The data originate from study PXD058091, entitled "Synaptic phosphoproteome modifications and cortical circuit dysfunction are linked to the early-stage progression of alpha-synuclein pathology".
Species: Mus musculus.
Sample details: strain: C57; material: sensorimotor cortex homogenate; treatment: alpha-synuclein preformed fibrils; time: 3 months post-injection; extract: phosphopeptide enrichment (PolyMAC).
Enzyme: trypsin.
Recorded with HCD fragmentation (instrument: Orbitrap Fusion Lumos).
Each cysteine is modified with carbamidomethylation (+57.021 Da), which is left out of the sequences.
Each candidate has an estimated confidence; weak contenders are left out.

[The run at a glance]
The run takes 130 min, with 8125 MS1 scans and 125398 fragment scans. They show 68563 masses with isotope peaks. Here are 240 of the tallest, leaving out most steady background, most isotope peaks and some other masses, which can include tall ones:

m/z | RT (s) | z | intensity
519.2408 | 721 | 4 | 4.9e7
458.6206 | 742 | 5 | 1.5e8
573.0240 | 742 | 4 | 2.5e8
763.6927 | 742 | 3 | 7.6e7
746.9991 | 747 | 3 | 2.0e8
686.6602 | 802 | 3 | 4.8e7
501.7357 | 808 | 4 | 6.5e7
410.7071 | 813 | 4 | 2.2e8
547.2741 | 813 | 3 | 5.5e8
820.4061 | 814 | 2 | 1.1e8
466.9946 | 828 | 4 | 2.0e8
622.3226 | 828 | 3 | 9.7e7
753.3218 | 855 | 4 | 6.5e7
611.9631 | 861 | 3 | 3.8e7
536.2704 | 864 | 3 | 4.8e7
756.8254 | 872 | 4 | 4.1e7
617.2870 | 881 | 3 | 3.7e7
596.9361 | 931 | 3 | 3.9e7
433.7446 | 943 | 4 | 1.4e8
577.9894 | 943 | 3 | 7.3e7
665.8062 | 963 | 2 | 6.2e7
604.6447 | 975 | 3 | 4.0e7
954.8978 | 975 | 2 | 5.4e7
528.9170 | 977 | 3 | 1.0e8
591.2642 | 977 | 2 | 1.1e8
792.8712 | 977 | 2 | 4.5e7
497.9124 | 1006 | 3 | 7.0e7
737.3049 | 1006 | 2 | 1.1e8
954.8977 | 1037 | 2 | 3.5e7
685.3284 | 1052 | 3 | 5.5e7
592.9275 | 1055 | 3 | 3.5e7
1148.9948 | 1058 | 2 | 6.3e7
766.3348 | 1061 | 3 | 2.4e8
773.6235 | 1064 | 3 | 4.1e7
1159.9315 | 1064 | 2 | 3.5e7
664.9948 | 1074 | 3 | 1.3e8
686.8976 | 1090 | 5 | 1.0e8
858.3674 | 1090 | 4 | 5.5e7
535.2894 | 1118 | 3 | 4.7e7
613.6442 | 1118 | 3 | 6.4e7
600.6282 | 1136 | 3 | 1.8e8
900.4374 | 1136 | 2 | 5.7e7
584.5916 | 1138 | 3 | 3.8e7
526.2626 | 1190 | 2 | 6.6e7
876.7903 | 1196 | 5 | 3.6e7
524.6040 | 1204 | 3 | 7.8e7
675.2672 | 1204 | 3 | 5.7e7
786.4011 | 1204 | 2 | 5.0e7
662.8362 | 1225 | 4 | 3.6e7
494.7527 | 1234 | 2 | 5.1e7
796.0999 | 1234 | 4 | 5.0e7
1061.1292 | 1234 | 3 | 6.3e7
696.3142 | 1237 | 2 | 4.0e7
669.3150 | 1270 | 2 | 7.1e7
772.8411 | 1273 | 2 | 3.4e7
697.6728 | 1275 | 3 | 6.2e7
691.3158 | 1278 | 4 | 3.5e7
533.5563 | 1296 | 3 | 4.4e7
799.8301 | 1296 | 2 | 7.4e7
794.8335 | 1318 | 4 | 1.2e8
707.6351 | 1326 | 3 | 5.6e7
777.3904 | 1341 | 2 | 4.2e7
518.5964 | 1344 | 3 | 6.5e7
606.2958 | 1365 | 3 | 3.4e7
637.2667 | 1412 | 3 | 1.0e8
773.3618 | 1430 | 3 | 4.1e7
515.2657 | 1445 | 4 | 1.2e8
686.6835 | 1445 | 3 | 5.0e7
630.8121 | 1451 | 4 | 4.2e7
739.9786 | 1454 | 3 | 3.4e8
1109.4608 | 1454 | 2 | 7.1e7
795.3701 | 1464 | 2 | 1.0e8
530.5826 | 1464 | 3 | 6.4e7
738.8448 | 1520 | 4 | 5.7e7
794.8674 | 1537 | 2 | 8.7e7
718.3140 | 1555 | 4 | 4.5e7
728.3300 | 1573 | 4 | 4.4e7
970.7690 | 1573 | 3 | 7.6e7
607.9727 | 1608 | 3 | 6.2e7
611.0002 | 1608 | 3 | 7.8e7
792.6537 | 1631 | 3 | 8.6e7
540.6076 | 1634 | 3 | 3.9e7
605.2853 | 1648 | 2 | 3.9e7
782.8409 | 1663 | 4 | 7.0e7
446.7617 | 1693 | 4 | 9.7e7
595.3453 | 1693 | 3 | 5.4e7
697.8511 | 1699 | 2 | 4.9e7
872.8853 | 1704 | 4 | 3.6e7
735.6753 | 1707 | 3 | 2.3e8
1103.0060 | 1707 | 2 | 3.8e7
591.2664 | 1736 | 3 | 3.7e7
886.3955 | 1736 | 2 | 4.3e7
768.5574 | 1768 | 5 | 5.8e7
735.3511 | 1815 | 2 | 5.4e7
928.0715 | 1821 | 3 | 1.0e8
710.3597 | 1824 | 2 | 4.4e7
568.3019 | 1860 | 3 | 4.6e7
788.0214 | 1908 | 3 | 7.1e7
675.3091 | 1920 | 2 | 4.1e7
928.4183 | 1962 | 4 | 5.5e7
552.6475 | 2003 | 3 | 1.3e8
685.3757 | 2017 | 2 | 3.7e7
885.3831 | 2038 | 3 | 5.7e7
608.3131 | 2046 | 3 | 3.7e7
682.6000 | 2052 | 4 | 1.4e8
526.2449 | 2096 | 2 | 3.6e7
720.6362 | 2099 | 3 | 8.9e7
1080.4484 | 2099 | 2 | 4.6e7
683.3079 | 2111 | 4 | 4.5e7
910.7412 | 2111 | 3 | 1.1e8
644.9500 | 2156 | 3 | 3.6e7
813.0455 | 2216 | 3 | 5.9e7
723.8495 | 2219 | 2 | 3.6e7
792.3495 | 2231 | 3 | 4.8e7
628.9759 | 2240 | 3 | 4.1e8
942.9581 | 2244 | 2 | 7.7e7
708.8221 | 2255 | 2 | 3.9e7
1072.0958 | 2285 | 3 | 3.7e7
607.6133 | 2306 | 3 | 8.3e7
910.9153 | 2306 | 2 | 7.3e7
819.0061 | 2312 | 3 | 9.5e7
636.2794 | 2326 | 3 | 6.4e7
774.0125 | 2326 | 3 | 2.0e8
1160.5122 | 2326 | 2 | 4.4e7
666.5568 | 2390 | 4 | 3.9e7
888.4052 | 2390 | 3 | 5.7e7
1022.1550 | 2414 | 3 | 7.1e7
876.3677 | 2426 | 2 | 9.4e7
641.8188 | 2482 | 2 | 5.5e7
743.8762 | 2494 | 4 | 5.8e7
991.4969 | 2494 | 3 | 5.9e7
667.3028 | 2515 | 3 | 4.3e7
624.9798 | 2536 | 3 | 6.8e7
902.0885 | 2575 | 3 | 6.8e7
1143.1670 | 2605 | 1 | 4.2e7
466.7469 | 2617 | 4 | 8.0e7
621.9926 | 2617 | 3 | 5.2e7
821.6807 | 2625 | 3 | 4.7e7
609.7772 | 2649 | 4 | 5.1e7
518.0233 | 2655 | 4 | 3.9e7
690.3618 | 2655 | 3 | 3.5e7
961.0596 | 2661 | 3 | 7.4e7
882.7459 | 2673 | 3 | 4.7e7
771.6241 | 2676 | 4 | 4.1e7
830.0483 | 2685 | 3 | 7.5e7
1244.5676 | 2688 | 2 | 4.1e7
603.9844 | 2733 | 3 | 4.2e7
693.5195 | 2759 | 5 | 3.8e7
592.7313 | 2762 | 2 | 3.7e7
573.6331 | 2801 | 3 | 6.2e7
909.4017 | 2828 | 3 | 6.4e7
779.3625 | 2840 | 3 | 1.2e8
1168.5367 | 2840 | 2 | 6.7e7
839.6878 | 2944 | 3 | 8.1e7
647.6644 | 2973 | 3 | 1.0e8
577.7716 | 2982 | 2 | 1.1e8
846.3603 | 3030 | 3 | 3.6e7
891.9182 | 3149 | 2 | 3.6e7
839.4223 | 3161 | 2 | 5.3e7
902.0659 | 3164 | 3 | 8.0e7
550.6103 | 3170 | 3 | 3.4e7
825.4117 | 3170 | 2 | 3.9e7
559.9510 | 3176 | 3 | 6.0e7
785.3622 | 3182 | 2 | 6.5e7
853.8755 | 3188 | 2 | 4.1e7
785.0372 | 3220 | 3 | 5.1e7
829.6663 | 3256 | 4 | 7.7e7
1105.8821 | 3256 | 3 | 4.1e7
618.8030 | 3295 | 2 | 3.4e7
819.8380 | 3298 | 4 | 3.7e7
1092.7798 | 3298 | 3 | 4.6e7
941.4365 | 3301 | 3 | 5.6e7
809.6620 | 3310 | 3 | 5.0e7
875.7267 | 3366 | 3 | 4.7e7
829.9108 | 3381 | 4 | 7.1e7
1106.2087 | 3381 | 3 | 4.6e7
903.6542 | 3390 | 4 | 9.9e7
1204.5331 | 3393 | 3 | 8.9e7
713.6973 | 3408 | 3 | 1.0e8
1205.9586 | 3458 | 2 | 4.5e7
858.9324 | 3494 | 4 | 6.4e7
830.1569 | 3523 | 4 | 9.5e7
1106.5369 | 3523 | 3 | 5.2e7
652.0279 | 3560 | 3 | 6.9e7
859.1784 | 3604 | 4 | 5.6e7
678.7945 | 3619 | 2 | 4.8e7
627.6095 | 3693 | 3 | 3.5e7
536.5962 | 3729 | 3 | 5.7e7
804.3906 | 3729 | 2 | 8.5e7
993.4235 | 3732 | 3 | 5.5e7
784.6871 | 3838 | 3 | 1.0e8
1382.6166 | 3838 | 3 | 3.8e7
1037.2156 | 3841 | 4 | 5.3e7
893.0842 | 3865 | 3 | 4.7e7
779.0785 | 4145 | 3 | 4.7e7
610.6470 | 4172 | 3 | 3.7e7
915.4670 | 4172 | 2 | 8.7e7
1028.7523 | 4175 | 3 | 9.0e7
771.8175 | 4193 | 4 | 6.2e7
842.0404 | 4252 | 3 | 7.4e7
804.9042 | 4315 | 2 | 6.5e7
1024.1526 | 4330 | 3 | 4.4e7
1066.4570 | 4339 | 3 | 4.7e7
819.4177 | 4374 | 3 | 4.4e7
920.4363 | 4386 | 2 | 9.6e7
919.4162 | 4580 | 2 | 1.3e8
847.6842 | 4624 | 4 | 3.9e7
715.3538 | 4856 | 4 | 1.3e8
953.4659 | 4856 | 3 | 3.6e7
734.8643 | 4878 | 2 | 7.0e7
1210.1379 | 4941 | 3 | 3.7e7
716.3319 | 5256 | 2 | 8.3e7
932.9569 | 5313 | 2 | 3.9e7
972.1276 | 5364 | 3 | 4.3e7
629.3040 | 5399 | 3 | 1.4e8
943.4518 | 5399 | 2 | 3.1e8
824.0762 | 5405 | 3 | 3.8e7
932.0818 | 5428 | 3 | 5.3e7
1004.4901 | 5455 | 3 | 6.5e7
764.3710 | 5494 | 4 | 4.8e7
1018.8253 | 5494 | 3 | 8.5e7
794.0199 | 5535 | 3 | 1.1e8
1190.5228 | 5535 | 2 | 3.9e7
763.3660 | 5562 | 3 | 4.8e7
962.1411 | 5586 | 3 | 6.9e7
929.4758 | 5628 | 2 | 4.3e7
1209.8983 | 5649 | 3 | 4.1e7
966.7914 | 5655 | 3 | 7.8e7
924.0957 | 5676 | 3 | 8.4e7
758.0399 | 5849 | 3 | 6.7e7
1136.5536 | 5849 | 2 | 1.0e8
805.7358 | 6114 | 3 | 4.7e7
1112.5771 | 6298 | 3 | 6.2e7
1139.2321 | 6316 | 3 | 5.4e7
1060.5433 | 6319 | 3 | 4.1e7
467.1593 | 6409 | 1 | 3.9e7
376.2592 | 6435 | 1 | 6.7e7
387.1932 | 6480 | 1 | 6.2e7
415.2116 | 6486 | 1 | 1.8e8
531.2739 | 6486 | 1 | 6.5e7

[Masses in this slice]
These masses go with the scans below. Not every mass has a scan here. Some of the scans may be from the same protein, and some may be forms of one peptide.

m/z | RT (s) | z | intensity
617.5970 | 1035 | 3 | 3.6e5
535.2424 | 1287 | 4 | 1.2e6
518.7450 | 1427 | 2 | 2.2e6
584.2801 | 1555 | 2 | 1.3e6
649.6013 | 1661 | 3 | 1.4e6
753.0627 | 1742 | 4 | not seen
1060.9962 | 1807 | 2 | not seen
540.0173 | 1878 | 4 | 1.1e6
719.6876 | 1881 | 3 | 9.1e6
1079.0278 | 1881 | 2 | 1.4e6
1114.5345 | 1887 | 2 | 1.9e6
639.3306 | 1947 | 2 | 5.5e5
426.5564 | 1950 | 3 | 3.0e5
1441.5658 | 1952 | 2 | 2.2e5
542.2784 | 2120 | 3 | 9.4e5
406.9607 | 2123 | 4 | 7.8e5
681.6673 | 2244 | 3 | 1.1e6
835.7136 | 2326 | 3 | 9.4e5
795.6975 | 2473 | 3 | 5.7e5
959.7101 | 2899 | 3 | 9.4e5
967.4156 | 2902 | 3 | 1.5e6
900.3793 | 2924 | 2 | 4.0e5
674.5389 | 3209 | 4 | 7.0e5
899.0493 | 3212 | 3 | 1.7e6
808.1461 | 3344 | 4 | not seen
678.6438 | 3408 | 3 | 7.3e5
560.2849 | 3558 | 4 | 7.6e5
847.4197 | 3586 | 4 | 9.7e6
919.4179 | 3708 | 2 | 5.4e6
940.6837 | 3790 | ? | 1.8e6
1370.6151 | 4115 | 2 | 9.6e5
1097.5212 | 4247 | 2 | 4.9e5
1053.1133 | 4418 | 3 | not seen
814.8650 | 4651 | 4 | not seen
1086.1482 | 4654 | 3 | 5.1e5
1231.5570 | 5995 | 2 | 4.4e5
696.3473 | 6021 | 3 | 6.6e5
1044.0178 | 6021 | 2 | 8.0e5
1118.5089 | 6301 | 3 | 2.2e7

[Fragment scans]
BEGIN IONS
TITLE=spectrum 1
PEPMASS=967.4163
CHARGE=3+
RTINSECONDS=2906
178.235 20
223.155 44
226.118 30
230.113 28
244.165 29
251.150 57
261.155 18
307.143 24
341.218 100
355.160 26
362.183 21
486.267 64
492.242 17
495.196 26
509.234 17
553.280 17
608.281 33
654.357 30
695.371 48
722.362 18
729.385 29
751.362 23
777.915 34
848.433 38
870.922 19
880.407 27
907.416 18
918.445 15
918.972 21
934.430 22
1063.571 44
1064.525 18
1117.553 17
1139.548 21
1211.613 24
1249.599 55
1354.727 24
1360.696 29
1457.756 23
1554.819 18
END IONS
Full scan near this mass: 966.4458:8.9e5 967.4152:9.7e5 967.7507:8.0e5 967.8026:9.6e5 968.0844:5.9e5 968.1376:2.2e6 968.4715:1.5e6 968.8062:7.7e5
Leading candidate: NGADHLLADAYSGHDGS(+79.97)PEMQPAPQNK
Certainty: 65%
Alternatives: NGADHLLADAY(+79.97)SGHDGSPEMQPAPQNK (15%); NGADHLLADAYS(+79.97)GHDGSPEMQPAPQNK (10%)
Protein: NMDA receptor synaptonuclear signaling and neuronal migration factor (Nsmf, Q99NF2)
Identified fragments for the leading candidate:
  486.267 y4+
  608.281 b6+
  654.357 y6+
  495.196 b5+
  1139.548 y10+
  907.416 b9+
  261.155 y2+

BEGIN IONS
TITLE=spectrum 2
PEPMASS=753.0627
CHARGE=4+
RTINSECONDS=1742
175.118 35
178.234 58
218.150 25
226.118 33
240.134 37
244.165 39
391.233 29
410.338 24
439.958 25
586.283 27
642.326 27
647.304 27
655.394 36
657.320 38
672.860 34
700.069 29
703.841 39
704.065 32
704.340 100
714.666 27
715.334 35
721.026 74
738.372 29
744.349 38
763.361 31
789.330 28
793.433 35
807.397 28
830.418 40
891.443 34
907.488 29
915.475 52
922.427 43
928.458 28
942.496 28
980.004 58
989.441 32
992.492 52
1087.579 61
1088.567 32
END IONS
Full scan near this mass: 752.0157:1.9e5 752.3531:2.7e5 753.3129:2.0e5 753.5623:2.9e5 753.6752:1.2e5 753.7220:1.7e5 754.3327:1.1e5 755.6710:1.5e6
Leading candidate: KGAAEEADS(+79.97)EDS(+79.97)DAEEKPVKQEDFPK
Certainty: 90%
Alternatives: nothing close
Protein: Tuftelin-interacting protein 11 (Tfip11, Q9ERA6)
Identified fragments:
  1087.579 y9+
  830.418 y14++
  244.165 y2+
  657.320 b7+
  240.134 b3-NH3+
  672.860 y11++
  763.361 y6+
  391.233 y3+
  586.283 b6+

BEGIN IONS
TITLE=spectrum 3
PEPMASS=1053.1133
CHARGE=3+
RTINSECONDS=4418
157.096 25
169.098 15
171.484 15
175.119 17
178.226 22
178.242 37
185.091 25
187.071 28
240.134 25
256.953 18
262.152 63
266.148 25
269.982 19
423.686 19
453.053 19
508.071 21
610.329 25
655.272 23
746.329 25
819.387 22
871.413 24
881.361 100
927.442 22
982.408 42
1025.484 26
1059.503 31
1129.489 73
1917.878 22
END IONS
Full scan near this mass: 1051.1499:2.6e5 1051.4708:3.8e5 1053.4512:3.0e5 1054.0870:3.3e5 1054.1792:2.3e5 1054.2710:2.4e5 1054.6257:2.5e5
Leading candidate: SPVSFS(+79.97)PTDHSLSTSSGSSVFTPEYDDSR isolated at M+1
Certainty: 35%
Alternatives: SPVS(+79.97)FSPTDHSLSTSSGSSVFTPEYDDSR isolated at M+1 (10%); S(+79.97)PVSFSPTDHSLSTSSGSSVFTPEYDDSR isolated at M+1 (5%); SPVSFSPTDHS(+79.97)LSTSSGSSVFTPEYDDSR isolated at M+1 (5%)
Protein: mitogen-activated protein kinase kinase kinase (Map3k2, G5E8L8), if the peptide is right
Identified fragments for the leading candidate:
  881.361 y7+
  1129.489 y9+
  262.152 y2+
  982.408 y8+
  185.091 b2+
  157.096 a2+
  266.148 b3-H2O+
  655.272 y5+
  175.119 y1+

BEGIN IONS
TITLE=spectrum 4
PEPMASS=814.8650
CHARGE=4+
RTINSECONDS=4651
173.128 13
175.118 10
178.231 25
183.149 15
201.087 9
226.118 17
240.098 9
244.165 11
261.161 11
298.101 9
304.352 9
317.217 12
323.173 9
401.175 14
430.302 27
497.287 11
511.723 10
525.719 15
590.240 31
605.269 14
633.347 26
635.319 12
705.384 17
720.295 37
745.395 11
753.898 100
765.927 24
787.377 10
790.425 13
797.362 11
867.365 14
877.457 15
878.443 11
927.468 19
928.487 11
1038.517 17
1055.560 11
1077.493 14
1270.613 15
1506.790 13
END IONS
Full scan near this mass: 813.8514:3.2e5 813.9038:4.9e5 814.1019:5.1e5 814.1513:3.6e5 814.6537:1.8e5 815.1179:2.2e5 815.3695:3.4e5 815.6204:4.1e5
Leading candidate: REDGFDFS(+79.97)NEADSSIPGSPIQHGSTDLGIK
Certainty: 80%
Alternatives: nothing close
Protein: Isoform 2 of Hyccin 2 (Hycc2, Q8C729-2), if the peptide is right
Identified fragments:
  753.898 y15++
  720.295 b6+
  590.240 b10-H3PO4++
  430.302 y4+
  633.347 y12++
  1038.517 y10-NH3+
  525.719 b9-H3PO4++
  867.365 b7+
  401.175 b3+
  605.269 b5+
  790.425 y8+
  1506.790 y15+
  317.217 y3+
  797.362 y23+++
  1055.560 y10+
  745.395 y15-NH3++
  201.087 int. EA

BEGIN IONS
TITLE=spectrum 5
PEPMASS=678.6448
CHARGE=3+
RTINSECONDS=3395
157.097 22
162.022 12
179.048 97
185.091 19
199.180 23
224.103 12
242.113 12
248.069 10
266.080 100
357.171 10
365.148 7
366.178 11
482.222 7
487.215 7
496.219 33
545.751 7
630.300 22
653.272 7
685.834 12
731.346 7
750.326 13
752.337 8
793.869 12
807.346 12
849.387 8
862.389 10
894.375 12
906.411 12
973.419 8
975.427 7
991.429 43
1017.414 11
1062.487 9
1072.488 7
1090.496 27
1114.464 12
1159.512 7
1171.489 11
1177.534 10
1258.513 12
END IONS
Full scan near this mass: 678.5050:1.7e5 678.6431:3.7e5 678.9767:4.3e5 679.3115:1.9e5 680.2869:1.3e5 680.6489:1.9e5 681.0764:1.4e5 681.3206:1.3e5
Leading candidate: no confident match

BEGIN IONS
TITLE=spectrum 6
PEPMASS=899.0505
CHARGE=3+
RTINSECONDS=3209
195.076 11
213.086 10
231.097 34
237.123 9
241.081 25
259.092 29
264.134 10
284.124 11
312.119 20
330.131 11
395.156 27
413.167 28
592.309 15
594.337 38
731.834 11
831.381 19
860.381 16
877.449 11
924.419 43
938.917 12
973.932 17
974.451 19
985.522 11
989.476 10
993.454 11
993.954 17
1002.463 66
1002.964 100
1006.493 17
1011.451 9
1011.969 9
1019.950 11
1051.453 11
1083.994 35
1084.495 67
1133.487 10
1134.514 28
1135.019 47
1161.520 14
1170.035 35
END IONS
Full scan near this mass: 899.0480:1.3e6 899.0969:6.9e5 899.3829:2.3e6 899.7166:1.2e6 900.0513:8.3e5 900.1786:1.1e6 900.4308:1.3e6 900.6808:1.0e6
Leading candidate: EEATYGVWAERDS(+79.97)DEERPSFGGK
Certainty: 90%
Alternatives: nothing close
Protein: Tuftelin-interacting protein 11 (Tfip11, Q9ERA6)
Identified fragments:
  1002.964 y18-H3PO4++ 13C
  1084.495 y19-H3PO4++ 13C
  1002.463 y18-H3PO4++
  1135.019 y20-H3PO4++ 13C
  924.419 y16-H3PO4++
  1170.035 y21-H3PO4++
  1083.994 y19-H3PO4++
  231.097 a2+
  259.092 b2+
  1134.514 y20-H3PO4++
  413.167 b4-H2O+
  241.081 b2-H2O+
  312.119 b3-H2O+
  831.381 y15-H3PO4++
  1006.493 y9+
  592.309 y6+
  1051.453 y18++
  330.131 b3+
  877.449 y8+
  989.476 y9-NH3+

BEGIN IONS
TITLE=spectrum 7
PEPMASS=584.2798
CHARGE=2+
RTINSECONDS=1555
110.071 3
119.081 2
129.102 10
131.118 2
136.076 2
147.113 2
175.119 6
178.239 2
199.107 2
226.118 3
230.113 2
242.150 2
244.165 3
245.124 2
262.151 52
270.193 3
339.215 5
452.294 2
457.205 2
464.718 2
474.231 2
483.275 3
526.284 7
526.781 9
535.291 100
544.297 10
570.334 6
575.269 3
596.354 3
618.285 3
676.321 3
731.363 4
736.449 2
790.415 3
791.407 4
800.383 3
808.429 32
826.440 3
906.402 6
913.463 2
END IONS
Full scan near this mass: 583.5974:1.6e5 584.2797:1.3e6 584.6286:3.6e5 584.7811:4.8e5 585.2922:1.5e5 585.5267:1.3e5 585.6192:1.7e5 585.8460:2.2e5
Leading candidate: RLS(+79.97)LGSPDSR
Certainty: 99%
Alternatives: nothing close
Protein: Probable G-protein coupled receptor 162 (Gpr162, Q3UN16)
Identified fragments:
  535.291 precursor-H3PO4++
  262.151 y2+
  808.429 b8-H3PO4+
  175.119 y1+
  906.402 b8+
  339.215 b3-H3PO4+
  731.363 y7+
  618.285 y6+
  575.269 precursor-H2O++
  800.383 y8-H3PO4+
  596.354 b6-H3PO4+
  270.193 b2+
  676.321 b6-H2O+
  452.294 b4-H3PO4+
  457.205 y4-NH3+
  474.231 y4+
  245.124 y2-NH3+

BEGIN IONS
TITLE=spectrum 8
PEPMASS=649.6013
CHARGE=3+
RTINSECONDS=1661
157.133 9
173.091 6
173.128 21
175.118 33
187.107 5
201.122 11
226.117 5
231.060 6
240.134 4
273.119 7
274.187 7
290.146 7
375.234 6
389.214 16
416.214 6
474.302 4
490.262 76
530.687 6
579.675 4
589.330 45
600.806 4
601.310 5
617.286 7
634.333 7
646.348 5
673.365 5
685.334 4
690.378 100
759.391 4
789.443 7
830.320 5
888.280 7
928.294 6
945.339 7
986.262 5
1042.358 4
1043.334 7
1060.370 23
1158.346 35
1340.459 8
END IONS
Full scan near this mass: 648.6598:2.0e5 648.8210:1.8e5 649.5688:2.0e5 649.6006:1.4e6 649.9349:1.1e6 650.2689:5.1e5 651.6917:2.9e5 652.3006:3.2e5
Leading candidate: TAKDS(+79.97)DDDDDVTVTVDR
Certainty: 98%
Alternatives: nothing close
Protein: Syntaxin-1A (Stx1a, O35526)
Identified fragments:
  690.378 y6+
  490.262 y4+
  589.330 y5+
  1158.346 b10+
  175.118 y1+
  1060.370 b10-H3PO4+
  173.128 int. VT-CO
  389.214 y3+
  201.122 int. VT
  1340.459 b12-H2O+
  290.146 y2+
  789.443 y7+
  945.339 b9-H3PO4+
  273.119 y2-NH3+
  530.687 b10-H3PO4++
  416.214 b4+
  173.091 b2+
  928.294 b8+
  231.060 int. DD
  830.320 b8-H3PO4+
  579.675 b10++

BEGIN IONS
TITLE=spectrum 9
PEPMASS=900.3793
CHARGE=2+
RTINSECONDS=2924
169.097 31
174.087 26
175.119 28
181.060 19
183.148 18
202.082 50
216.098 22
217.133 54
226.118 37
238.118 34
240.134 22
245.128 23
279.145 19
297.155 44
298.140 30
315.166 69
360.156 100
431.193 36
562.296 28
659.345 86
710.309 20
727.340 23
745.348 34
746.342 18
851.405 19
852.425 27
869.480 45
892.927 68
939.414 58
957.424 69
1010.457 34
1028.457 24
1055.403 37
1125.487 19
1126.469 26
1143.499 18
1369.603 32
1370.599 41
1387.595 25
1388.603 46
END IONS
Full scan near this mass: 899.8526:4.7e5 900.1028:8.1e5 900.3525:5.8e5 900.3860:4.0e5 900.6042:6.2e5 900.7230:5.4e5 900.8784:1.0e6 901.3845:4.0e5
Leading candidate: NSLPFDAPDSS(+79.97)QEGQK
Certainty: 50%
Alternatives: NSLPFDAPDS(+79.97)SQEGQK (40%)
Protein: Isoform 2 of Hyccin 2 (Hycc2, Q8C729-2) (or a close relative)
Identified fragments for the leading candidate:
  360.156 int. PFD
  957.424 b9+
  315.166 b3+
  939.414 b9-H2O+
  202.082 b2+
  297.155 b3-H2O+
  1370.599 b13-H3PO4+
  1055.403 y9+
  431.193 int. PFDA
  745.348 b7+
  298.140 b3-NH3+
  174.087 a2+
  1387.595 y13-H3PO4+
  1028.457 y10-H3PO4+
  727.340 b7-H2O+
  1143.499 y11-H3PO4+

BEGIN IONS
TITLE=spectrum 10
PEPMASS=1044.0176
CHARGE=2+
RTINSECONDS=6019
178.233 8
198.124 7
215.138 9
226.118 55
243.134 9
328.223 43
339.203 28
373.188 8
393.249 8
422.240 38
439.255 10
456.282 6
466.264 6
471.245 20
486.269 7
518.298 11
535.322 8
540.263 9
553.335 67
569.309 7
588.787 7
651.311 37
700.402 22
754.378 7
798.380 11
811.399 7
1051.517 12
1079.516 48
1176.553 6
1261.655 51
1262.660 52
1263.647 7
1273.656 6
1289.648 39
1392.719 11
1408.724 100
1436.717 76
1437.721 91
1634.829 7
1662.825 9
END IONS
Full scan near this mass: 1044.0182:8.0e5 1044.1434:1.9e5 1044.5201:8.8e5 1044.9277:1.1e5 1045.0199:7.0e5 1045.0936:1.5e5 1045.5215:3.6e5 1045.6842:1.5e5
Leading candidate: AWGRPWGPGNPIFPQLT(+79.97)L
Certainty: 99%
Alternatives: nothing close
Protein: Probable G-protein coupled receptor 162 (Gpr162, Q3UN16)
Identified fragments:
  1408.724 a13+
  1437.721 b13+ 13C
  1436.717 b13+
  553.335 y5-H3PO4+
  226.118 int. PQ
  1262.660 a12+ 13C
  1261.655 a12+
  1079.516 b10+
  328.223 y3-H3PO4+
  1289.648 b12+
  651.311 y5+
  339.203 int. PQL
  700.402 y6-H3PO4+
  471.245 b4+
  1051.517 a10+
  798.380 y6+
  215.138 y2-H3PO4+
  540.263 b10++
  373.188 int. FPQ
  588.787 b11++
  198.124 int. PQ-CO
  811.399 b7+
  486.269 int. IFPQ
  754.378 b6+
  456.282 y4-H3PO4+

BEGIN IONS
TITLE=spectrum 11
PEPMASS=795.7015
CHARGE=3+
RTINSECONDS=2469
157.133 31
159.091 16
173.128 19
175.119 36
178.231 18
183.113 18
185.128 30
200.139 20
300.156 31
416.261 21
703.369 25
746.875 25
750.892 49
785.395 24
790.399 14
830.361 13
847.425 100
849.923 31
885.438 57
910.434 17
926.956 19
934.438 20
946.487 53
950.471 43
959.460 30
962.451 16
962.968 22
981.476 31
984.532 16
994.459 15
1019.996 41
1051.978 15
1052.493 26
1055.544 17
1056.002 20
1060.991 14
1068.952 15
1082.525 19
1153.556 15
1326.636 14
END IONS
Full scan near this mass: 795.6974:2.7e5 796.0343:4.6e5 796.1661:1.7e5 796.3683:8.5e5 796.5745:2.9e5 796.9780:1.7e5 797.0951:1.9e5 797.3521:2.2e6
Leading candidate: LADAM(+15.99)AES(+79.97)PSRDVVGSGTELQR
Certainty: 90%
Alternatives: nothing close
Protein: BCAS3 microtubule associated cell migration factor (Bcas3, Q8CCN5)
Identified fragments:
  847.425 y8+
  885.438 y17-H3PO4++
  946.487 y9+
  750.892 y14++
  175.119 y1+
  157.133 a2+
  300.156 b3+
  849.923 y16-H3PO4++
  185.128 b2+
  703.369 y6+
  785.395 y15-H3PO4++
  416.261 y3+
  934.438 y17++
  1051.978 y20-H3PO4++
  994.459 y19-H3PO4++
  790.399 y7+

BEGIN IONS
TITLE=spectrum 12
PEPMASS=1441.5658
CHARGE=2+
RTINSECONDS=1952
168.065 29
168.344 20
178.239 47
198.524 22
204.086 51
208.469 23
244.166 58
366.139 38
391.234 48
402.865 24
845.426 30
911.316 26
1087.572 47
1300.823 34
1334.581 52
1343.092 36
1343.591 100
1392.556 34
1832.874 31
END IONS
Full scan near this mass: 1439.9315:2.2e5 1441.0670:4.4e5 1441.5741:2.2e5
Leading candidate: GAAEEADS(+79.97)EDS(+79.97)DAEEKPVKQEDFPK isolated at M+1
Certainty: 60%
Alternatives: nothing close
Protein: Tuftelin-interacting protein 11 (Tfip11, Q9ERA6), if the peptide is right
Identified fragments:
  244.166 y2+
  391.234 y3+
  1087.572 y9+

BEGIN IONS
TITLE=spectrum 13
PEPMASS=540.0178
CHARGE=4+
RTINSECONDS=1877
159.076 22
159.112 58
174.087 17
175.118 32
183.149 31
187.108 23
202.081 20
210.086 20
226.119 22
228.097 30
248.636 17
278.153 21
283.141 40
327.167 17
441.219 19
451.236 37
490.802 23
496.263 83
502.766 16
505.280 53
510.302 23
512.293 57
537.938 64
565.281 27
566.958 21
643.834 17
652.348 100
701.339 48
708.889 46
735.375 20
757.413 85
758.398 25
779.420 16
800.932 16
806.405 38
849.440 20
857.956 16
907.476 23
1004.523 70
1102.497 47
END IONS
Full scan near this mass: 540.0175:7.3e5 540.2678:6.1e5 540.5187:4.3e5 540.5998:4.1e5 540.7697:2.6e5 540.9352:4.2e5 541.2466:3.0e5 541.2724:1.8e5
Leading candidate: ASSVNSPLGNKPQTLS(+79.97)PSHR
Certainty: 98%
Alternatives: nothing close
Protein: Zinc finger C2HC domain-containing protein 1A (Zc2hc1a, Q8BJH1)
Identified fragments:
  652.348 y12-H3PO4++
  757.413 y14-H3PO4++
  496.263 y4+
  1004.523 y9-H3PO4+
  537.938 y14+++
  159.112 int. SV-CO
  701.339 y12++
  1102.497 y9+
  708.889 y13-H3PO4++
  283.141 y5-H3PO4++
  806.405 y14++
  175.118 y1+
  228.097 b3-H2O+
  565.281 y5-H3PO4+
  187.108 int. SV
  907.476 y8-H3PO4+
  510.302 int. PLGNK
  226.119 int. PQ
  159.076 b2+
  566.958 y15+++
  202.081 int. NS
  174.087 int. NS-CO
  327.167 b4-H2O+
  248.636 y4++
  779.420 y7-H3PO4+
  857.956 y16-H3PO4++
  800.932 y15-H3PO4++
  502.766 y9-H3PO4++

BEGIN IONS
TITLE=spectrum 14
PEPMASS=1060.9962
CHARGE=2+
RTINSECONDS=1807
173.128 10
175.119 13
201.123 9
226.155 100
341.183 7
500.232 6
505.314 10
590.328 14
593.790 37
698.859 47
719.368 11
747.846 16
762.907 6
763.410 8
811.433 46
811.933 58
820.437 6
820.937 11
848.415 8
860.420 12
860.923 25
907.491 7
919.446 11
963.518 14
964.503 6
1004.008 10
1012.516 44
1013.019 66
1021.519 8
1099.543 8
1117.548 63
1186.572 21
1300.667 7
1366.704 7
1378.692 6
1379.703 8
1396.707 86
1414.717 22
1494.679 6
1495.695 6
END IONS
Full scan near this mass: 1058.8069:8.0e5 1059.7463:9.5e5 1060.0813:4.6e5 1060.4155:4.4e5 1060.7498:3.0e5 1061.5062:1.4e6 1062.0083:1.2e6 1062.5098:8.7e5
Leading candidate: KSQDCDSLSGGLAVGFS(+79.97)RR isolated at M+1
Certainty: 30%
Alternatives: NSYPDLAVGSLSDS(+79.97)VTIFR (10%); PVGSS(+79.97)GGPGQPVNNPHDLRR (5%)
Identified fragments for the leading candidate:
  593.790 y11++
  1186.572 y11+
  175.119 y1+
  1099.543 y10+

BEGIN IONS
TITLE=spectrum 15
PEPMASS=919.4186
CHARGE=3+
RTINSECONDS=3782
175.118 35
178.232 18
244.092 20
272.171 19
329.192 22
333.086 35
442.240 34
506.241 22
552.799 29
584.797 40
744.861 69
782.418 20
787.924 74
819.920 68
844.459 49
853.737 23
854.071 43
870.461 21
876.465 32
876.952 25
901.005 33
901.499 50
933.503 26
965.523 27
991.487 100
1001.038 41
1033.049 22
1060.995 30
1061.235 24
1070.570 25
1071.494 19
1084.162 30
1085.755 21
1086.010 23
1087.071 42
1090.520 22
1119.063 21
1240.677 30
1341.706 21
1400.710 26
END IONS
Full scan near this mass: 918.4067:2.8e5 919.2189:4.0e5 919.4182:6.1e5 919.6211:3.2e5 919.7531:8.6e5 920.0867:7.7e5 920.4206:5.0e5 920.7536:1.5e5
Leading candidate: SSSCGDAELLGQATLPVGS(+79.97)PSRPM(+15.99)SR
Certainty: 70%
Alternatives: SSSCGDAELLGQATLPVGSPS(+79.97)RPM(+15.99)SR (20%)
Protein: Phospholipid transfer protein C2CD2L (C2cd2l, Q80X80)
Identified fragments for the leading candidate:
  819.920 y16-H3PO4++
  584.797 y11-H3PO4++
  175.118 y1+
  442.240 y4-CH4SO+
  876.465 y17-H3PO4++
  1033.049 y20-H3PO4++
  506.241 y4+
  1119.063 y22-H3PO4++
  244.092 b3-H2O+

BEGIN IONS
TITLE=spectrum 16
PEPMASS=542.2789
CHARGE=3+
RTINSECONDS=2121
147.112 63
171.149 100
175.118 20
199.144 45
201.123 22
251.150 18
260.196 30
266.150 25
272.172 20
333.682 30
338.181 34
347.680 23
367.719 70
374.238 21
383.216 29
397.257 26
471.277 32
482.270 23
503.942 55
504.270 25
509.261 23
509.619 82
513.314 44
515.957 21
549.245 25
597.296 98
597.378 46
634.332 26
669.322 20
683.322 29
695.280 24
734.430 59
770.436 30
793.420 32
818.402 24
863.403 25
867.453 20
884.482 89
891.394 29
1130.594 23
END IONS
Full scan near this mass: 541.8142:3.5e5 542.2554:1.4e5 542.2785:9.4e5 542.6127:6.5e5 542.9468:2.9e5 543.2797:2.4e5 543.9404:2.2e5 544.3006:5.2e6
Leading candidate: DIRET(+79.97)PVHSLHLK
Certainty: 99%
Alternatives: nothing close
Protein: Adipose-secreted signaling protein (Adissp, Q9D1K7)
Identified fragments:
  597.296 b5-H3PO4+
  509.619 precursor-H3PO4+++
  367.719 y6++
  147.112 y1+
  734.430 y6+
  597.378 y5+
  338.181 int. HSL
  793.420 b7-H3PO4+
  260.196 y2+
  891.394 b7+
  683.322 b11++
  397.257 y3+
  634.332 b11-H3PO4++
  863.403 a7+
  549.245 b9-H2O++
  695.280 b5+
  509.261 b9-H3PO4++
  347.680 b6-H3PO4++
  1130.594 b10-H3PO4+
  201.123 a2+
  251.150 int. LH

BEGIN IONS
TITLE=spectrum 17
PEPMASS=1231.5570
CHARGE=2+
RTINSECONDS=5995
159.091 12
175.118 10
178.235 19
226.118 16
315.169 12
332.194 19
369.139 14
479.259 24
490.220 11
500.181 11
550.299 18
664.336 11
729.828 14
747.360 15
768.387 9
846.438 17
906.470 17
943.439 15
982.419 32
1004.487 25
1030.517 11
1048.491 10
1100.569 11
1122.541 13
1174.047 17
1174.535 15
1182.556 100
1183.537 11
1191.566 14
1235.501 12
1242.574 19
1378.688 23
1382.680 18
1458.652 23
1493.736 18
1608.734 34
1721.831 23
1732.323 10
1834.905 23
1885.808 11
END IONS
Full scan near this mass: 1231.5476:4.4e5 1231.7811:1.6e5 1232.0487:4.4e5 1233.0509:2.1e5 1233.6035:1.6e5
Leading candidate: SAES(+79.97)PRDAADLFTDLENAFQGK
Certainty: 70%
Alternatives: S(+79.97)AESPRDAADLFTDLENAFQGK (20%)
Protein: Gamma-tubulin complex component 3 (Tubgcp3, P58854)
Identified fragments for the leading candidate:
  1182.556 precursor-H3PO4++
  982.419 b10-H3PO4+
  1004.487 y18++
  479.259 y4+
  1458.652 b14-H3PO4+
  332.194 y3+
  1242.574 b12-H3PO4+
  1382.680 y12+
  550.299 y5+
  906.470 y8+
  943.439 b18-H3PO4++
  729.828 b14-H3PO4++
  1122.541 y10+
  315.169 y3-NH3+
  664.336 y6+

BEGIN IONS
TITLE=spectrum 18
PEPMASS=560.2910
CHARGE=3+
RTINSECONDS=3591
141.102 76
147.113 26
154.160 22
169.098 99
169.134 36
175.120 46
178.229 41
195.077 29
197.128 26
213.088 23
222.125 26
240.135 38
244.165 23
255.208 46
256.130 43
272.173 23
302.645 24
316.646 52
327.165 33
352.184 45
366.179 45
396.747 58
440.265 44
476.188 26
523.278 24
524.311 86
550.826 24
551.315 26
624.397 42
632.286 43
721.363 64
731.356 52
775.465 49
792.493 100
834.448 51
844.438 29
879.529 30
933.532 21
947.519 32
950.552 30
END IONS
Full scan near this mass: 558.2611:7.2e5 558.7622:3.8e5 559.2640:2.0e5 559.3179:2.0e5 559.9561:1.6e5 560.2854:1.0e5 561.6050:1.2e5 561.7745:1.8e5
Leading candidate: DHLHEVLLCSDLVK isolated at M+1
Certainty: 25%
Alternatives: QLVLLGAPSAAT(+79.97)GSSAR (20%); QLVLLGAPSAATGS(+79.97)SAR (15%)
Identified fragments for the leading candidate:
  721.363 y6+
  731.356 b6+
  316.646 b5++
  834.448 y7+
  352.184 y6-H2O++
  366.179 b3+
  632.286 b5+
  947.519 y8+
  844.438 b7+
  147.113 y1+
  476.188 int. LCSD

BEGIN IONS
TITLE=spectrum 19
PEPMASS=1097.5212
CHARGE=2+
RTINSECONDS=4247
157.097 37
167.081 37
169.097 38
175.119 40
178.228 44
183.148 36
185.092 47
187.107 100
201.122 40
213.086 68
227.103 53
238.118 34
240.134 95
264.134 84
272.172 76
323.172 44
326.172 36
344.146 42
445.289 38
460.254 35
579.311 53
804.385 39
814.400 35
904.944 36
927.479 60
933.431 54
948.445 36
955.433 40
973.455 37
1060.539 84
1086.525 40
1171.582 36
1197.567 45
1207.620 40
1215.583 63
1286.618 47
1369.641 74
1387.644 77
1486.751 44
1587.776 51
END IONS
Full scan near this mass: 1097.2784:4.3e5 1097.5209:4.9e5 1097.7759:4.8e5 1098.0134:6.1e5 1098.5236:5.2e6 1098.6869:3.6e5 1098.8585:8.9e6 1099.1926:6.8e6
Leading candidate: SLS(+79.97)PAATVTAELHYEQGSPR
Certainty: 80%
Alternatives: S(+79.97)LSPAATVTAELHYEQGSPR (10%)
Protein: Phospholipid transfer protein C2CD2L (C2cd2l, Q80X80)
Identified fragments for the leading candidate:
  240.134 int. PAA
  1387.644 y12+
  272.172 y2+
  1369.641 y12-H2O+
  1215.583 y10+
  1587.776 y14+
  1286.618 y11+
  1197.567 y10-H2O+
  1486.751 y13+
  201.122 b2+
  175.119 y1+
  955.433 y8-H2O+
  1086.525 y9+
  973.455 y8+
  904.944 y17-H2O++

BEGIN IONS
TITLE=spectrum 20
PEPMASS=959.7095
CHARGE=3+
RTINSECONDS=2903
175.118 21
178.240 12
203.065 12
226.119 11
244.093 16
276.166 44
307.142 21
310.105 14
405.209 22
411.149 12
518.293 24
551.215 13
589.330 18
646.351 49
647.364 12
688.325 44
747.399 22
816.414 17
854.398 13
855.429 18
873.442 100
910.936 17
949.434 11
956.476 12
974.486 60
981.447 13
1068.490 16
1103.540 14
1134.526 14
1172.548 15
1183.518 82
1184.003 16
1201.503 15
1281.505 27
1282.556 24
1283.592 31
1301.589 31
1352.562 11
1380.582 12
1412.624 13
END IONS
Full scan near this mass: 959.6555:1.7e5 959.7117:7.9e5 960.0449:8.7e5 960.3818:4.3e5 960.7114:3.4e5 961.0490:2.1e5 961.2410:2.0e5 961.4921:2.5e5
Leading candidate: SDISERPS(+79.97)VDDVES(+79.97)ETGS(+79.97)TGALETR
Certainty: 90%
Alternatives: SDIS(+79.97)ERPSVDDVES(+79.97)ETGS(+79.97)TGALETR (5%)
Protein: Phospholipid transfer protein C2CD2L (C2cd2l, Q80X80)
Identified fragments for the leading candidate:
  873.442 y9-H3PO4+
  1183.518 b11-H3PO4+
  974.486 y10-H3PO4+
  646.351 y6+
  276.166 y2+
  688.325 b6+
  1281.505 b11+
  518.293 y4+
  405.209 y3+
  747.399 y7+
  175.118 y1+
  589.330 y5+
  816.414 y8-H3PO4+
  1068.490 b10-H3PO4+
  1201.503 y11+
  1103.540 y11-H3PO4+
  854.398 b8-H3PO4+
  203.065 b2+

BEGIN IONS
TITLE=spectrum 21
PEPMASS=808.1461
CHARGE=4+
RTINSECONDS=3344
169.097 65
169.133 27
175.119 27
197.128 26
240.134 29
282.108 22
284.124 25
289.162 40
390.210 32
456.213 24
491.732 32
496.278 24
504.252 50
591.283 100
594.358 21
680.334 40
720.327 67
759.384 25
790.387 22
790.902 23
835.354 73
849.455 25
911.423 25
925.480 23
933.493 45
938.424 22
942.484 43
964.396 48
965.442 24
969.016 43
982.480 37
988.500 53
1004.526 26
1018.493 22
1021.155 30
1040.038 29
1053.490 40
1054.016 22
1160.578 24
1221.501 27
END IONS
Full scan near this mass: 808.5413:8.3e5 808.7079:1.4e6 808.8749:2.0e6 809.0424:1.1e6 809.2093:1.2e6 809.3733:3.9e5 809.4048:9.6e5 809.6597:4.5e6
Leading candidate: APPAGGSGSSAAAAAAAGGTEVRPRS(+79.97)VELGLEER
Certainty: 35%
Alternatives: APPAGGSGSSAAAAAAAGGT(+79.97)EVRPRSVELGLEER (25%)
Protein: Adenylate cyclase type 5 (Adcy5, P84309), if the peptide is right
Identified fragments for the leading candidate:
  169.097 b2+
  933.493 y17-H3PO4++
  969.016 y18-H3PO4++
  1053.490 b14+
  982.480 y17++
  1021.155 y32+++
  1040.038 y20-H3PO4++
  175.119 y1+
  1004.526 y19-H3PO4++
  911.423 b12+
  790.387 y33++++

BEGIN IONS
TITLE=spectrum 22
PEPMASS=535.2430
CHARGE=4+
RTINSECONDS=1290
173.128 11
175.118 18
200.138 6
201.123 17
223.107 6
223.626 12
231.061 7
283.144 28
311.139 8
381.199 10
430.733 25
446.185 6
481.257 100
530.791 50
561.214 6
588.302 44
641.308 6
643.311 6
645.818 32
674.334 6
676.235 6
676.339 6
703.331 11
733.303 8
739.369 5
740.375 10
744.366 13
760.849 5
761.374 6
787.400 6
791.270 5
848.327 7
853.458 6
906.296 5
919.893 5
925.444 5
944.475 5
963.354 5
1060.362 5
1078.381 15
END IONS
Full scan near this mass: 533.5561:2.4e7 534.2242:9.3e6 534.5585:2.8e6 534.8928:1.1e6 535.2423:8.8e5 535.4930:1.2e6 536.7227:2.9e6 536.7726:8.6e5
Leading candidate: TAKDSDDDDDVTVTVDRDR
Certainty: 99%
Alternatives: nothing close
Protein: Syntaxin-1A (Stx1a, O35526)
Identified fragments:
  481.257 y8++
  530.791 y9++
  588.302 y10++
  645.818 y11++
  430.733 y7++
  175.118 y1+
  201.123 int. VT
  1078.381 b10+
  744.366 y6-NH3+
  223.626 y3++
  173.128 int. VT-CO
  703.331 y12++
  381.199 y6++
  733.303 b7+
  848.327 b8+
  231.061 int. DD
  446.185 int. KDSD
  200.138 int. AK
  643.311 y5-NH3+
  944.475 y8-NH3+
  963.354 b9+
  1060.362 b10-H2O+
  760.849 y13++

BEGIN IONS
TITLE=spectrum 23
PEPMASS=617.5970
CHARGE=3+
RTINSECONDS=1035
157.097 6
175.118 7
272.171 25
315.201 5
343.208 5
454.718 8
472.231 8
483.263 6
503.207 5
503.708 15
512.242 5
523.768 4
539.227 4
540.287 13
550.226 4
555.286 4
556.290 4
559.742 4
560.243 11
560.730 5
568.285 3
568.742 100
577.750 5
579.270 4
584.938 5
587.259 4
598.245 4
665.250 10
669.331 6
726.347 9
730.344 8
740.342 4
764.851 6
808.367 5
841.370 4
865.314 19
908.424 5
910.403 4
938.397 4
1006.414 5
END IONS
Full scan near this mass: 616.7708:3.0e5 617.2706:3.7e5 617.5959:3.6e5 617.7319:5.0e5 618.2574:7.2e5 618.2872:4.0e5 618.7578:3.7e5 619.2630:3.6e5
Leading candidate: HSS(+79.97)PTEERDEPAYPR
Certainty: 80%
Alternatives: HS(+79.97)SPTEERDEPAYPR (10%)
Protein: Mitogen-activated protein kinase kinase kinase 4 (Map3k4, O08648)
Identified fragments for the leading candidate:
  272.171 y2+
  730.344 y12++
  175.118 y1+
  764.851 y13-H3PO4++
  808.367 y14-H3PO4++
  584.938 precursor-H3PO4+++

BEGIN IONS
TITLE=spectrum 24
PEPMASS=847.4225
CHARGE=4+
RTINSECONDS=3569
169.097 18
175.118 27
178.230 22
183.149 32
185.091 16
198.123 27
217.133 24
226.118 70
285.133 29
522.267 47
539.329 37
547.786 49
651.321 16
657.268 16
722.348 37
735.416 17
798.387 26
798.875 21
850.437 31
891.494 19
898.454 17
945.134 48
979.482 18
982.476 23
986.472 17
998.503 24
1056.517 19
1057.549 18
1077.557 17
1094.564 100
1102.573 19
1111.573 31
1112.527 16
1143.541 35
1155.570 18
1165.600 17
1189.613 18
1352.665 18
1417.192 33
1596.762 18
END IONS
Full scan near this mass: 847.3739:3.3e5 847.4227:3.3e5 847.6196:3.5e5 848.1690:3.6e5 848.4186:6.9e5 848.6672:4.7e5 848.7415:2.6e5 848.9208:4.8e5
Leading candidate: APPAGGSGSS(+79.97)AAAAAAAGGTEVRPRSVELGLEERR isolated at M+1
Certainty: 15%
Alternatives: APPAGGS(+79.97)GSSAAAAAAAGGTEVRPRSVELGLEERR isolated at M+1 (15%); APPAGGSGS(+79.97)SAAAAAAAGGTEVRPRSVELGLEERR isolated at M+1 (15%); APPAGGSGSSAAAAAAAGGTEVRPRS(+79.97)VELGLEERR isolated at M+1 (10%)
Protein: Adenylate cyclase type 5 (Adcy5, P84309), if the peptide is right
Identified fragments for the leading candidate:
  1094.564 b26-H3PO4++
  1143.541 b26++
  175.118 y1+
  169.097 b2+
  1189.613 y23-NH3++
  1352.665 y26++

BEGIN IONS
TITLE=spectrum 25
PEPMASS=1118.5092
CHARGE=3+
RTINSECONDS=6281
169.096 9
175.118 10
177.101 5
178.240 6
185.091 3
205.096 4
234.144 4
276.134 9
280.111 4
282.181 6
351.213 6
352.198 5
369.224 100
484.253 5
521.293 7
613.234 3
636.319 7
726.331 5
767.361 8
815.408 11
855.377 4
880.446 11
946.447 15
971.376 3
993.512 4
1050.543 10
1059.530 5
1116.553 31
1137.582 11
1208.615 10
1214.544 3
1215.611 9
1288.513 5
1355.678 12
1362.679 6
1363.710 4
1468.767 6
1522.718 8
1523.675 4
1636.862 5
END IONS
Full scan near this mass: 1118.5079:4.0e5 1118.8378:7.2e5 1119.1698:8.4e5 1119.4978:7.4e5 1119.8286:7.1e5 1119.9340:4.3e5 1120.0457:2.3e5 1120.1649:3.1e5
Leading candidate: TTTS(+79.97)EELEDMLESGNPAIFASGIIMDSSISK
Certainty: 20%
Alternatives: TTTSEELEDMLES(+79.97)GNPAIFASGIIMDSSISK (20%); T(+79.97)TTSEELEDMLESGNPAIFASGIIMDSSISK (20%); TT(+79.97)TSEELEDMLESGNPAIFASGIIMDSSISK (15%)
Protein: Syntaxin-1A (Stx1a, O35526), if the peptide is right
Identified fragments for the leading candidate:
  1355.678 y13+
  1137.582 y11+
  880.446 y8+
  1208.615 y12+
  1050.543 y10+
  767.361 y7+
  521.293 y5+
  636.319 y6+
  1468.767 y14+
  282.181 int. PAI
  1636.862 y16+
  234.144 y2+
  993.512 y9+
  185.091 b2-H2O+
Likely co-fragmented peptide: GFAFDCDDVNFTTDNLCFVGLMSMIDPPR (3+, m/z 1118.83): y1+ 175.118, b2+ 205.096, b3+ 276.134, y3+ 369.224, y4+ 484.253, y7+ 815.408, y8+ 946.447, y9+ 1059.530, y10+ 1116.553, y13+ 1522.718

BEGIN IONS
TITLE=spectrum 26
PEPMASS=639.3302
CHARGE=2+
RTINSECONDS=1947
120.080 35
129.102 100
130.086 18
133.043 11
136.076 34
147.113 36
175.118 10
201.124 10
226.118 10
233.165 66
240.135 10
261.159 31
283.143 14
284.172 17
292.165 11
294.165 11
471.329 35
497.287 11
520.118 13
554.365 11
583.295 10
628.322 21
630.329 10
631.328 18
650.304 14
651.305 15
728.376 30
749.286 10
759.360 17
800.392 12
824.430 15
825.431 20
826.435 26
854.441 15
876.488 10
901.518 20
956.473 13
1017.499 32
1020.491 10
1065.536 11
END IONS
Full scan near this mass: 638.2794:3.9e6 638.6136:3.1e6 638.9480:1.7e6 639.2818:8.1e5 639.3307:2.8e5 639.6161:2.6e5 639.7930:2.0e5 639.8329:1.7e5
Leading candidate: IFYTTT(+79.97)PVKK
Certainty: 90%
Alternatives: nothing close
Protein: Endoribonuclease LACTB2 (Lactb2, Q99KR3)
Identified fragments:
  129.102 y1-H2O+
  233.165 a2+
  147.113 y1+
  471.329 y4+
  120.080 imm(F)
  136.076 imm(Y)
  1017.499 y8+
  261.159 b2+
  130.086 y1-NH3+
  854.441 y7+
  554.365 y5-H3PO4+
  630.329 precursor-H2O++

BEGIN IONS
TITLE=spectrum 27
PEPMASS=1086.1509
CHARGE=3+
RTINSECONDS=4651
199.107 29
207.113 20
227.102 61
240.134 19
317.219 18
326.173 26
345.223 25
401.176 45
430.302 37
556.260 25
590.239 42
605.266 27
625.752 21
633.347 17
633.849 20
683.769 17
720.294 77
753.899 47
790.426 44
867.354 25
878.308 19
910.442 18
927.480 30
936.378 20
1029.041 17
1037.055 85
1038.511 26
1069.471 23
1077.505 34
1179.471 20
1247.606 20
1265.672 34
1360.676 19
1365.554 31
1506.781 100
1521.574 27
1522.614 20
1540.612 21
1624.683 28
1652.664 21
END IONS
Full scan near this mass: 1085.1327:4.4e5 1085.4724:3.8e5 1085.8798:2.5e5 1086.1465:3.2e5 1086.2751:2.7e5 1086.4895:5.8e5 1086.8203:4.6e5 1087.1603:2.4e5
Leading candidate: REDGFDFS(+79.97)NEADSSIPGSPIQHGSTDLGIK
Certainty: 90%
Alternatives: nothing close
Protein: Isoform 2 of Hyccin 2 (Hycc2, Q8C729-2)
Identified fragments:
  1506.781 y15+
  720.294 b6+
  753.899 y15++
  401.176 b3+
  790.426 y8+
  590.239 b10-H3PO4++
  430.302 y4+
  1265.672 y12+
  1365.554 b12-H3PO4+
  927.480 y9+
  605.266 b5+
  1038.511 y10-NH3+
  867.354 b7+
  625.752 b11-H3PO4++
  1652.664 b15-H3PO4+
  1179.471 b10-H3PO4+
  633.849 y12++ 13C
  936.378 b8-H3PO4+
  317.219 y3+
  633.347 y12++

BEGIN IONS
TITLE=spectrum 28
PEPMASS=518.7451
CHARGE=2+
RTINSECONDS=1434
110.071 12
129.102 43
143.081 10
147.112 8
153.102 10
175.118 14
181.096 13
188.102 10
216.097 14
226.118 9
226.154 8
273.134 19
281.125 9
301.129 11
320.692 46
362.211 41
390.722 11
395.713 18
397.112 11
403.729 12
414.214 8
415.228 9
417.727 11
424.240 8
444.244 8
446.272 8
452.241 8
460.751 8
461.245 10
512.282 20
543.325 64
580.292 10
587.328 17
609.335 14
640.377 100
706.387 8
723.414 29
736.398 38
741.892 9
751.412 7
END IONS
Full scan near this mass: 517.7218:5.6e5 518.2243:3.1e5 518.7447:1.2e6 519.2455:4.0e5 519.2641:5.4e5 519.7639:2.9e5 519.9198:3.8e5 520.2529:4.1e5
Leading candidate: NTT(+79.97)PPSLAR
Certainty: 99%
Alternatives: nothing close
Protein: Zinc finger C2HC domain-containing protein 1A (Zc2hc1a, Q8BJH1)
Identified fragments:
  640.377 y6+
  543.325 y5+
  320.692 y6++
  362.211 y7-H3PO4++
  723.414 y7-H3PO4+
  216.097 b2+
  175.118 y1+
  397.112 b3+
  188.102 a2+
  446.272 y4+

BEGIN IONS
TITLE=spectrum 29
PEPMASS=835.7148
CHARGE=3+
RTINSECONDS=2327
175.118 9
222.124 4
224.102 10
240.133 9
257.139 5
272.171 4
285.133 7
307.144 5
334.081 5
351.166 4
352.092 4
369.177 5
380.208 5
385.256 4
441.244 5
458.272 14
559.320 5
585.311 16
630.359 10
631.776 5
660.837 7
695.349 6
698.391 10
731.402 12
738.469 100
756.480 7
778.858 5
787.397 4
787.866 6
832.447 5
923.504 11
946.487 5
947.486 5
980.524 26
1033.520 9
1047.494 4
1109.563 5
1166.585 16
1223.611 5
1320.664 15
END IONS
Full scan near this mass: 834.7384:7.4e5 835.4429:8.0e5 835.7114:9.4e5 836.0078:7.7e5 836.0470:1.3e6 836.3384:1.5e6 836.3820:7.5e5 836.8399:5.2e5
Leading candidate: (-17.03)-QKEAGLSQS(+79.97)HDDLSNTTATPSVR
Certainty: 50%
Alternatives: (-17.03)-QKEAGLS(+79.97)QSHDDLSNTTATPSVR (30%); (-17.03)-QKEAGLSQSHDDLS(+79.97)NTTATPSVR (10%)
Protein: Phospholipid transfer protein C2CD2L (C2cd2l, Q80X80)
Identified fragments for the leading candidate:
  458.272 y4+
  731.402 y7+
  630.359 y6+
  175.118 y1+
  240.133 b2+
  1033.520 y10+
  369.177 b3+
  947.486 y9+ 13C
  832.447 y8+
  559.320 y5+
  946.487 y9+
  441.244 y4-NH3+
  351.166 b3-H2O+
  222.124 b2-H2O+

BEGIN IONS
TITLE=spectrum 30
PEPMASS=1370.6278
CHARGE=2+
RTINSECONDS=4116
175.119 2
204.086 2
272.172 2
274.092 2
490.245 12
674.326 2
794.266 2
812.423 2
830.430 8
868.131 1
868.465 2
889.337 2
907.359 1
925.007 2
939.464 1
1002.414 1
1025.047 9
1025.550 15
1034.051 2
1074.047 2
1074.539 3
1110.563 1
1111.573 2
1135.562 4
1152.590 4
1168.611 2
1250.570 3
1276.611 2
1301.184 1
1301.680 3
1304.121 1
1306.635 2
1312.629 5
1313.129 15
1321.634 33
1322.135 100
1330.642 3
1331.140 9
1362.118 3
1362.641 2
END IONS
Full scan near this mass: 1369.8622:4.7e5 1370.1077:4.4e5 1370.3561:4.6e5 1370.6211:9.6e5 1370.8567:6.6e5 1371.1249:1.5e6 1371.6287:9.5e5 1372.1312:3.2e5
Leading candidate: SSSCGDAELLGQATLPVGS(+79.97)PSRPMSR
Certainty: 85%
Alternatives: nothing close
Protein: Phospholipid transfer protein C2CD2L (C2cd2l, Q80X80)
Identified fragments:
  1322.135 precursor-H3PO4++ 13C
  1321.634 precursor-H3PO4++
  1025.550 y20-H3PO4++ 13C
  490.245 y4+
  1025.047 y20-H3PO4++
  830.430 y7+
  1152.590 y11-H3PO4+
  1250.570 y11+
  1362.118 precursor-NH3++
  925.007 y18-H3PO4++
  812.423 y7-H2O+
  868.465 y17-H3PO4++
  175.119 y1+
  1074.047 y20++
  794.266 b8+
  889.337 b9-H2O+
  907.359 b9+
  1002.414 b10-H2O+

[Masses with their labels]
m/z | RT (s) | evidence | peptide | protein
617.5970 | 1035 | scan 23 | HSS(+79.97)PTEERDEPAYPR (site uncertain) | Map3k4
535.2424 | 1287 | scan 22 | TAKDSDDDDDVTVTVDRDR | Stx1a
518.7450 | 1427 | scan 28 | NTT(+79.97)PPSLAR | Zc2hc1a
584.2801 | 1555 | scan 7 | RLS(+79.97)LGSPDSR | Gpr162
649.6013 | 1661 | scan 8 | TAKDS(+79.97)DDDDDVTVTVDR | Stx1a
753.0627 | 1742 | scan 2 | KGAAEEADS(+79.97)EDS(+79.97)DAEEKPVKQEDFPK | Tfip11
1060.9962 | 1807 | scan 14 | KSQDCDSLSGGLAVGFS(+79.97)RR isolated at M+1 (only a guess) | -
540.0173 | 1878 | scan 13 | ASSVNSPLGNKPQTLS(+79.97)PSHR | Zc2hc1a
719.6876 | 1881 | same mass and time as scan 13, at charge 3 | ASSVNSPLGNKPQTLS(+79.97)PSHR | Zc2hc1a
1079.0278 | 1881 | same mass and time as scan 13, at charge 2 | ASSVNSPLGNKPQTLS(+79.97)PSHR | Zc2hc1a
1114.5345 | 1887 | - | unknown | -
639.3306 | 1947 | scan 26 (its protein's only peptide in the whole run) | IFYTTT(+79.97)PVKK | Lactb2 (rests on one peptide)
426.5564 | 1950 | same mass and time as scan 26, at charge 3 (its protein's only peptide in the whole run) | IFYTTT(+79.97)PVKK | Lactb2 (rests on one peptide)
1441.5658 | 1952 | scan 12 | GAAEEADS(+79.97)EDS(+79.97)DAEEKPVKQEDFPK isolated at M+1 (uncertain) | Tfip11, if the peptide is right
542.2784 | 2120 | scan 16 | DIRET(+79.97)PVHSLHLK | Adissp
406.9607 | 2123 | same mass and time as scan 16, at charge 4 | DIRET(+79.97)PVHSLHLK | Adissp
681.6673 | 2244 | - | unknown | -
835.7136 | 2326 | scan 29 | (-17.03)-QKEAGLSQS(+79.97)HDDLSNTTATPSVR (site uncertain) | C2cd2l
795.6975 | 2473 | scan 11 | LADAM(+15.99)AES(+79.97)PSRDVVGSGTELQR | Bcas3
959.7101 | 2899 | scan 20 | SDISERPS(+79.97)VDDVES(+79.97)ETGS(+79.97)TGALETR (site uncertain) | C2cd2l
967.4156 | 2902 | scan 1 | NGADHLLADAYSGHDGS(+79.97)PEMQPAPQNK (site uncertain) | Nsmf
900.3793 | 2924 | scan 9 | NSLPFDAPDSS(+79.97)QEGQK (site uncertain) | Hycc2 (or a close relative)
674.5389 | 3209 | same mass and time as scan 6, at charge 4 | EEATYGVWAERDS(+79.97)DEERPSFGGK | Tfip11
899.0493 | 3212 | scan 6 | EEATYGVWAERDS(+79.97)DEERPSFGGK | Tfip11
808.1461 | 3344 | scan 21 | APPAGGSGSSAAAAAAAGGTEVRPRS(+79.97)VELGLEER (only a guess) | Adcy5, if the peptide is right
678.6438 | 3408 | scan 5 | unknown | -
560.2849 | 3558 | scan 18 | DHLHEVLLCSDLVK isolated at M+1 (only a guess) | -
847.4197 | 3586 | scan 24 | APPAGGSGSS(+79.97)AAAAAAAGGTEVRPRSVELGLEERR isolated at M+1 (only a guess) | Adcy5, if the peptide is right
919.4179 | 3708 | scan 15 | SSSCGDAELLGQATLPVGS(+79.97)PSRPM(+15.99)SR (site uncertain) | C2cd2l
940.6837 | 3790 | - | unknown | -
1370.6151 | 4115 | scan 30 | SSSCGDAELLGQATLPVGS(+79.97)PSRPMSR | C2cd2l
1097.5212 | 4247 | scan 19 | SLS(+79.97)PAATVTAELHYEQGSPR (site uncertain) | C2cd2l
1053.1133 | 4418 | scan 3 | SPVSFS(+79.97)PTDHSLSTSSGSSVFTPEYDDSR isolated at M+1 (only a guess) | Map3k2, if the peptide is right
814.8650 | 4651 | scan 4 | REDGFDFS(+79.97)NEADSSIPGSPIQHGSTDLGIK (uncertain) | Hycc2, if the peptide is right
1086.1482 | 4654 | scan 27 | REDGFDFS(+79.97)NEADSSIPGSPIQHGSTDLGIK | Hycc2
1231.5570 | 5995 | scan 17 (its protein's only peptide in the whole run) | SAES(+79.97)PRDAADLFTDLENAFQGK (site uncertain) | Tubgcp3 (rests on one peptide)
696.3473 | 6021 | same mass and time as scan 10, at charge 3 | AWGRPWGPGNPIFPQLT(+79.97)L | Gpr162
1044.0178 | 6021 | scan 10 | AWGRPWGPGNPIFPQLT(+79.97)L | Gpr162
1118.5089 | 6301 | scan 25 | TTTS(+79.97)EELEDMLESGNPAIFASGIIMDSSISK (only a guess) | Stx1a, if the peptide is right

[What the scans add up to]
- Scans 2 and 6: 2 peptides of Tuftelin-interacting protein 11 (Tfip11, Q9ERA6). These scans cover residues 48-70 and 88-113 of its 838 residues. Scan 12 may belong here too.
- Scans 7 and 10: 2 peptides of Probable G-protein coupled receptor 162 (Gpr162, Q3UN16). These scans cover residues 537-546 and 571-588 of its 588 residues.
- Scans 8 and 22: 2 peptides of Syntaxin-1A (Stx1a, O35526). These scans cover residues 10-28 of its 288 residues. Scan 25 may belong here too.
- Scans 9 and 27: 2 peptides of Isoform 2 of Hyccin 2 (Hycc2, Q8C729-2). These scans cover residues 284-299 and 329-358 of its 586 residues. 1 of the peptides could also come from a close relative. Scan 4 may belong here too.
- Scans 13 and 28: 2 peptides of Zinc finger C2HC domain-containing protein 1A (Zc2hc1a, Q8BJH1). These scans cover residues 207-226 and 241-249 of its 324 residues.
- Scans 15, 19, 20, 29 and 30: 4 peptides of Phospholipid transfer protein C2CD2L (C2cd2l, Q80X80). These scans cover residues 356-381, 394-413, 606-630 and 654-676 of its 706 residues.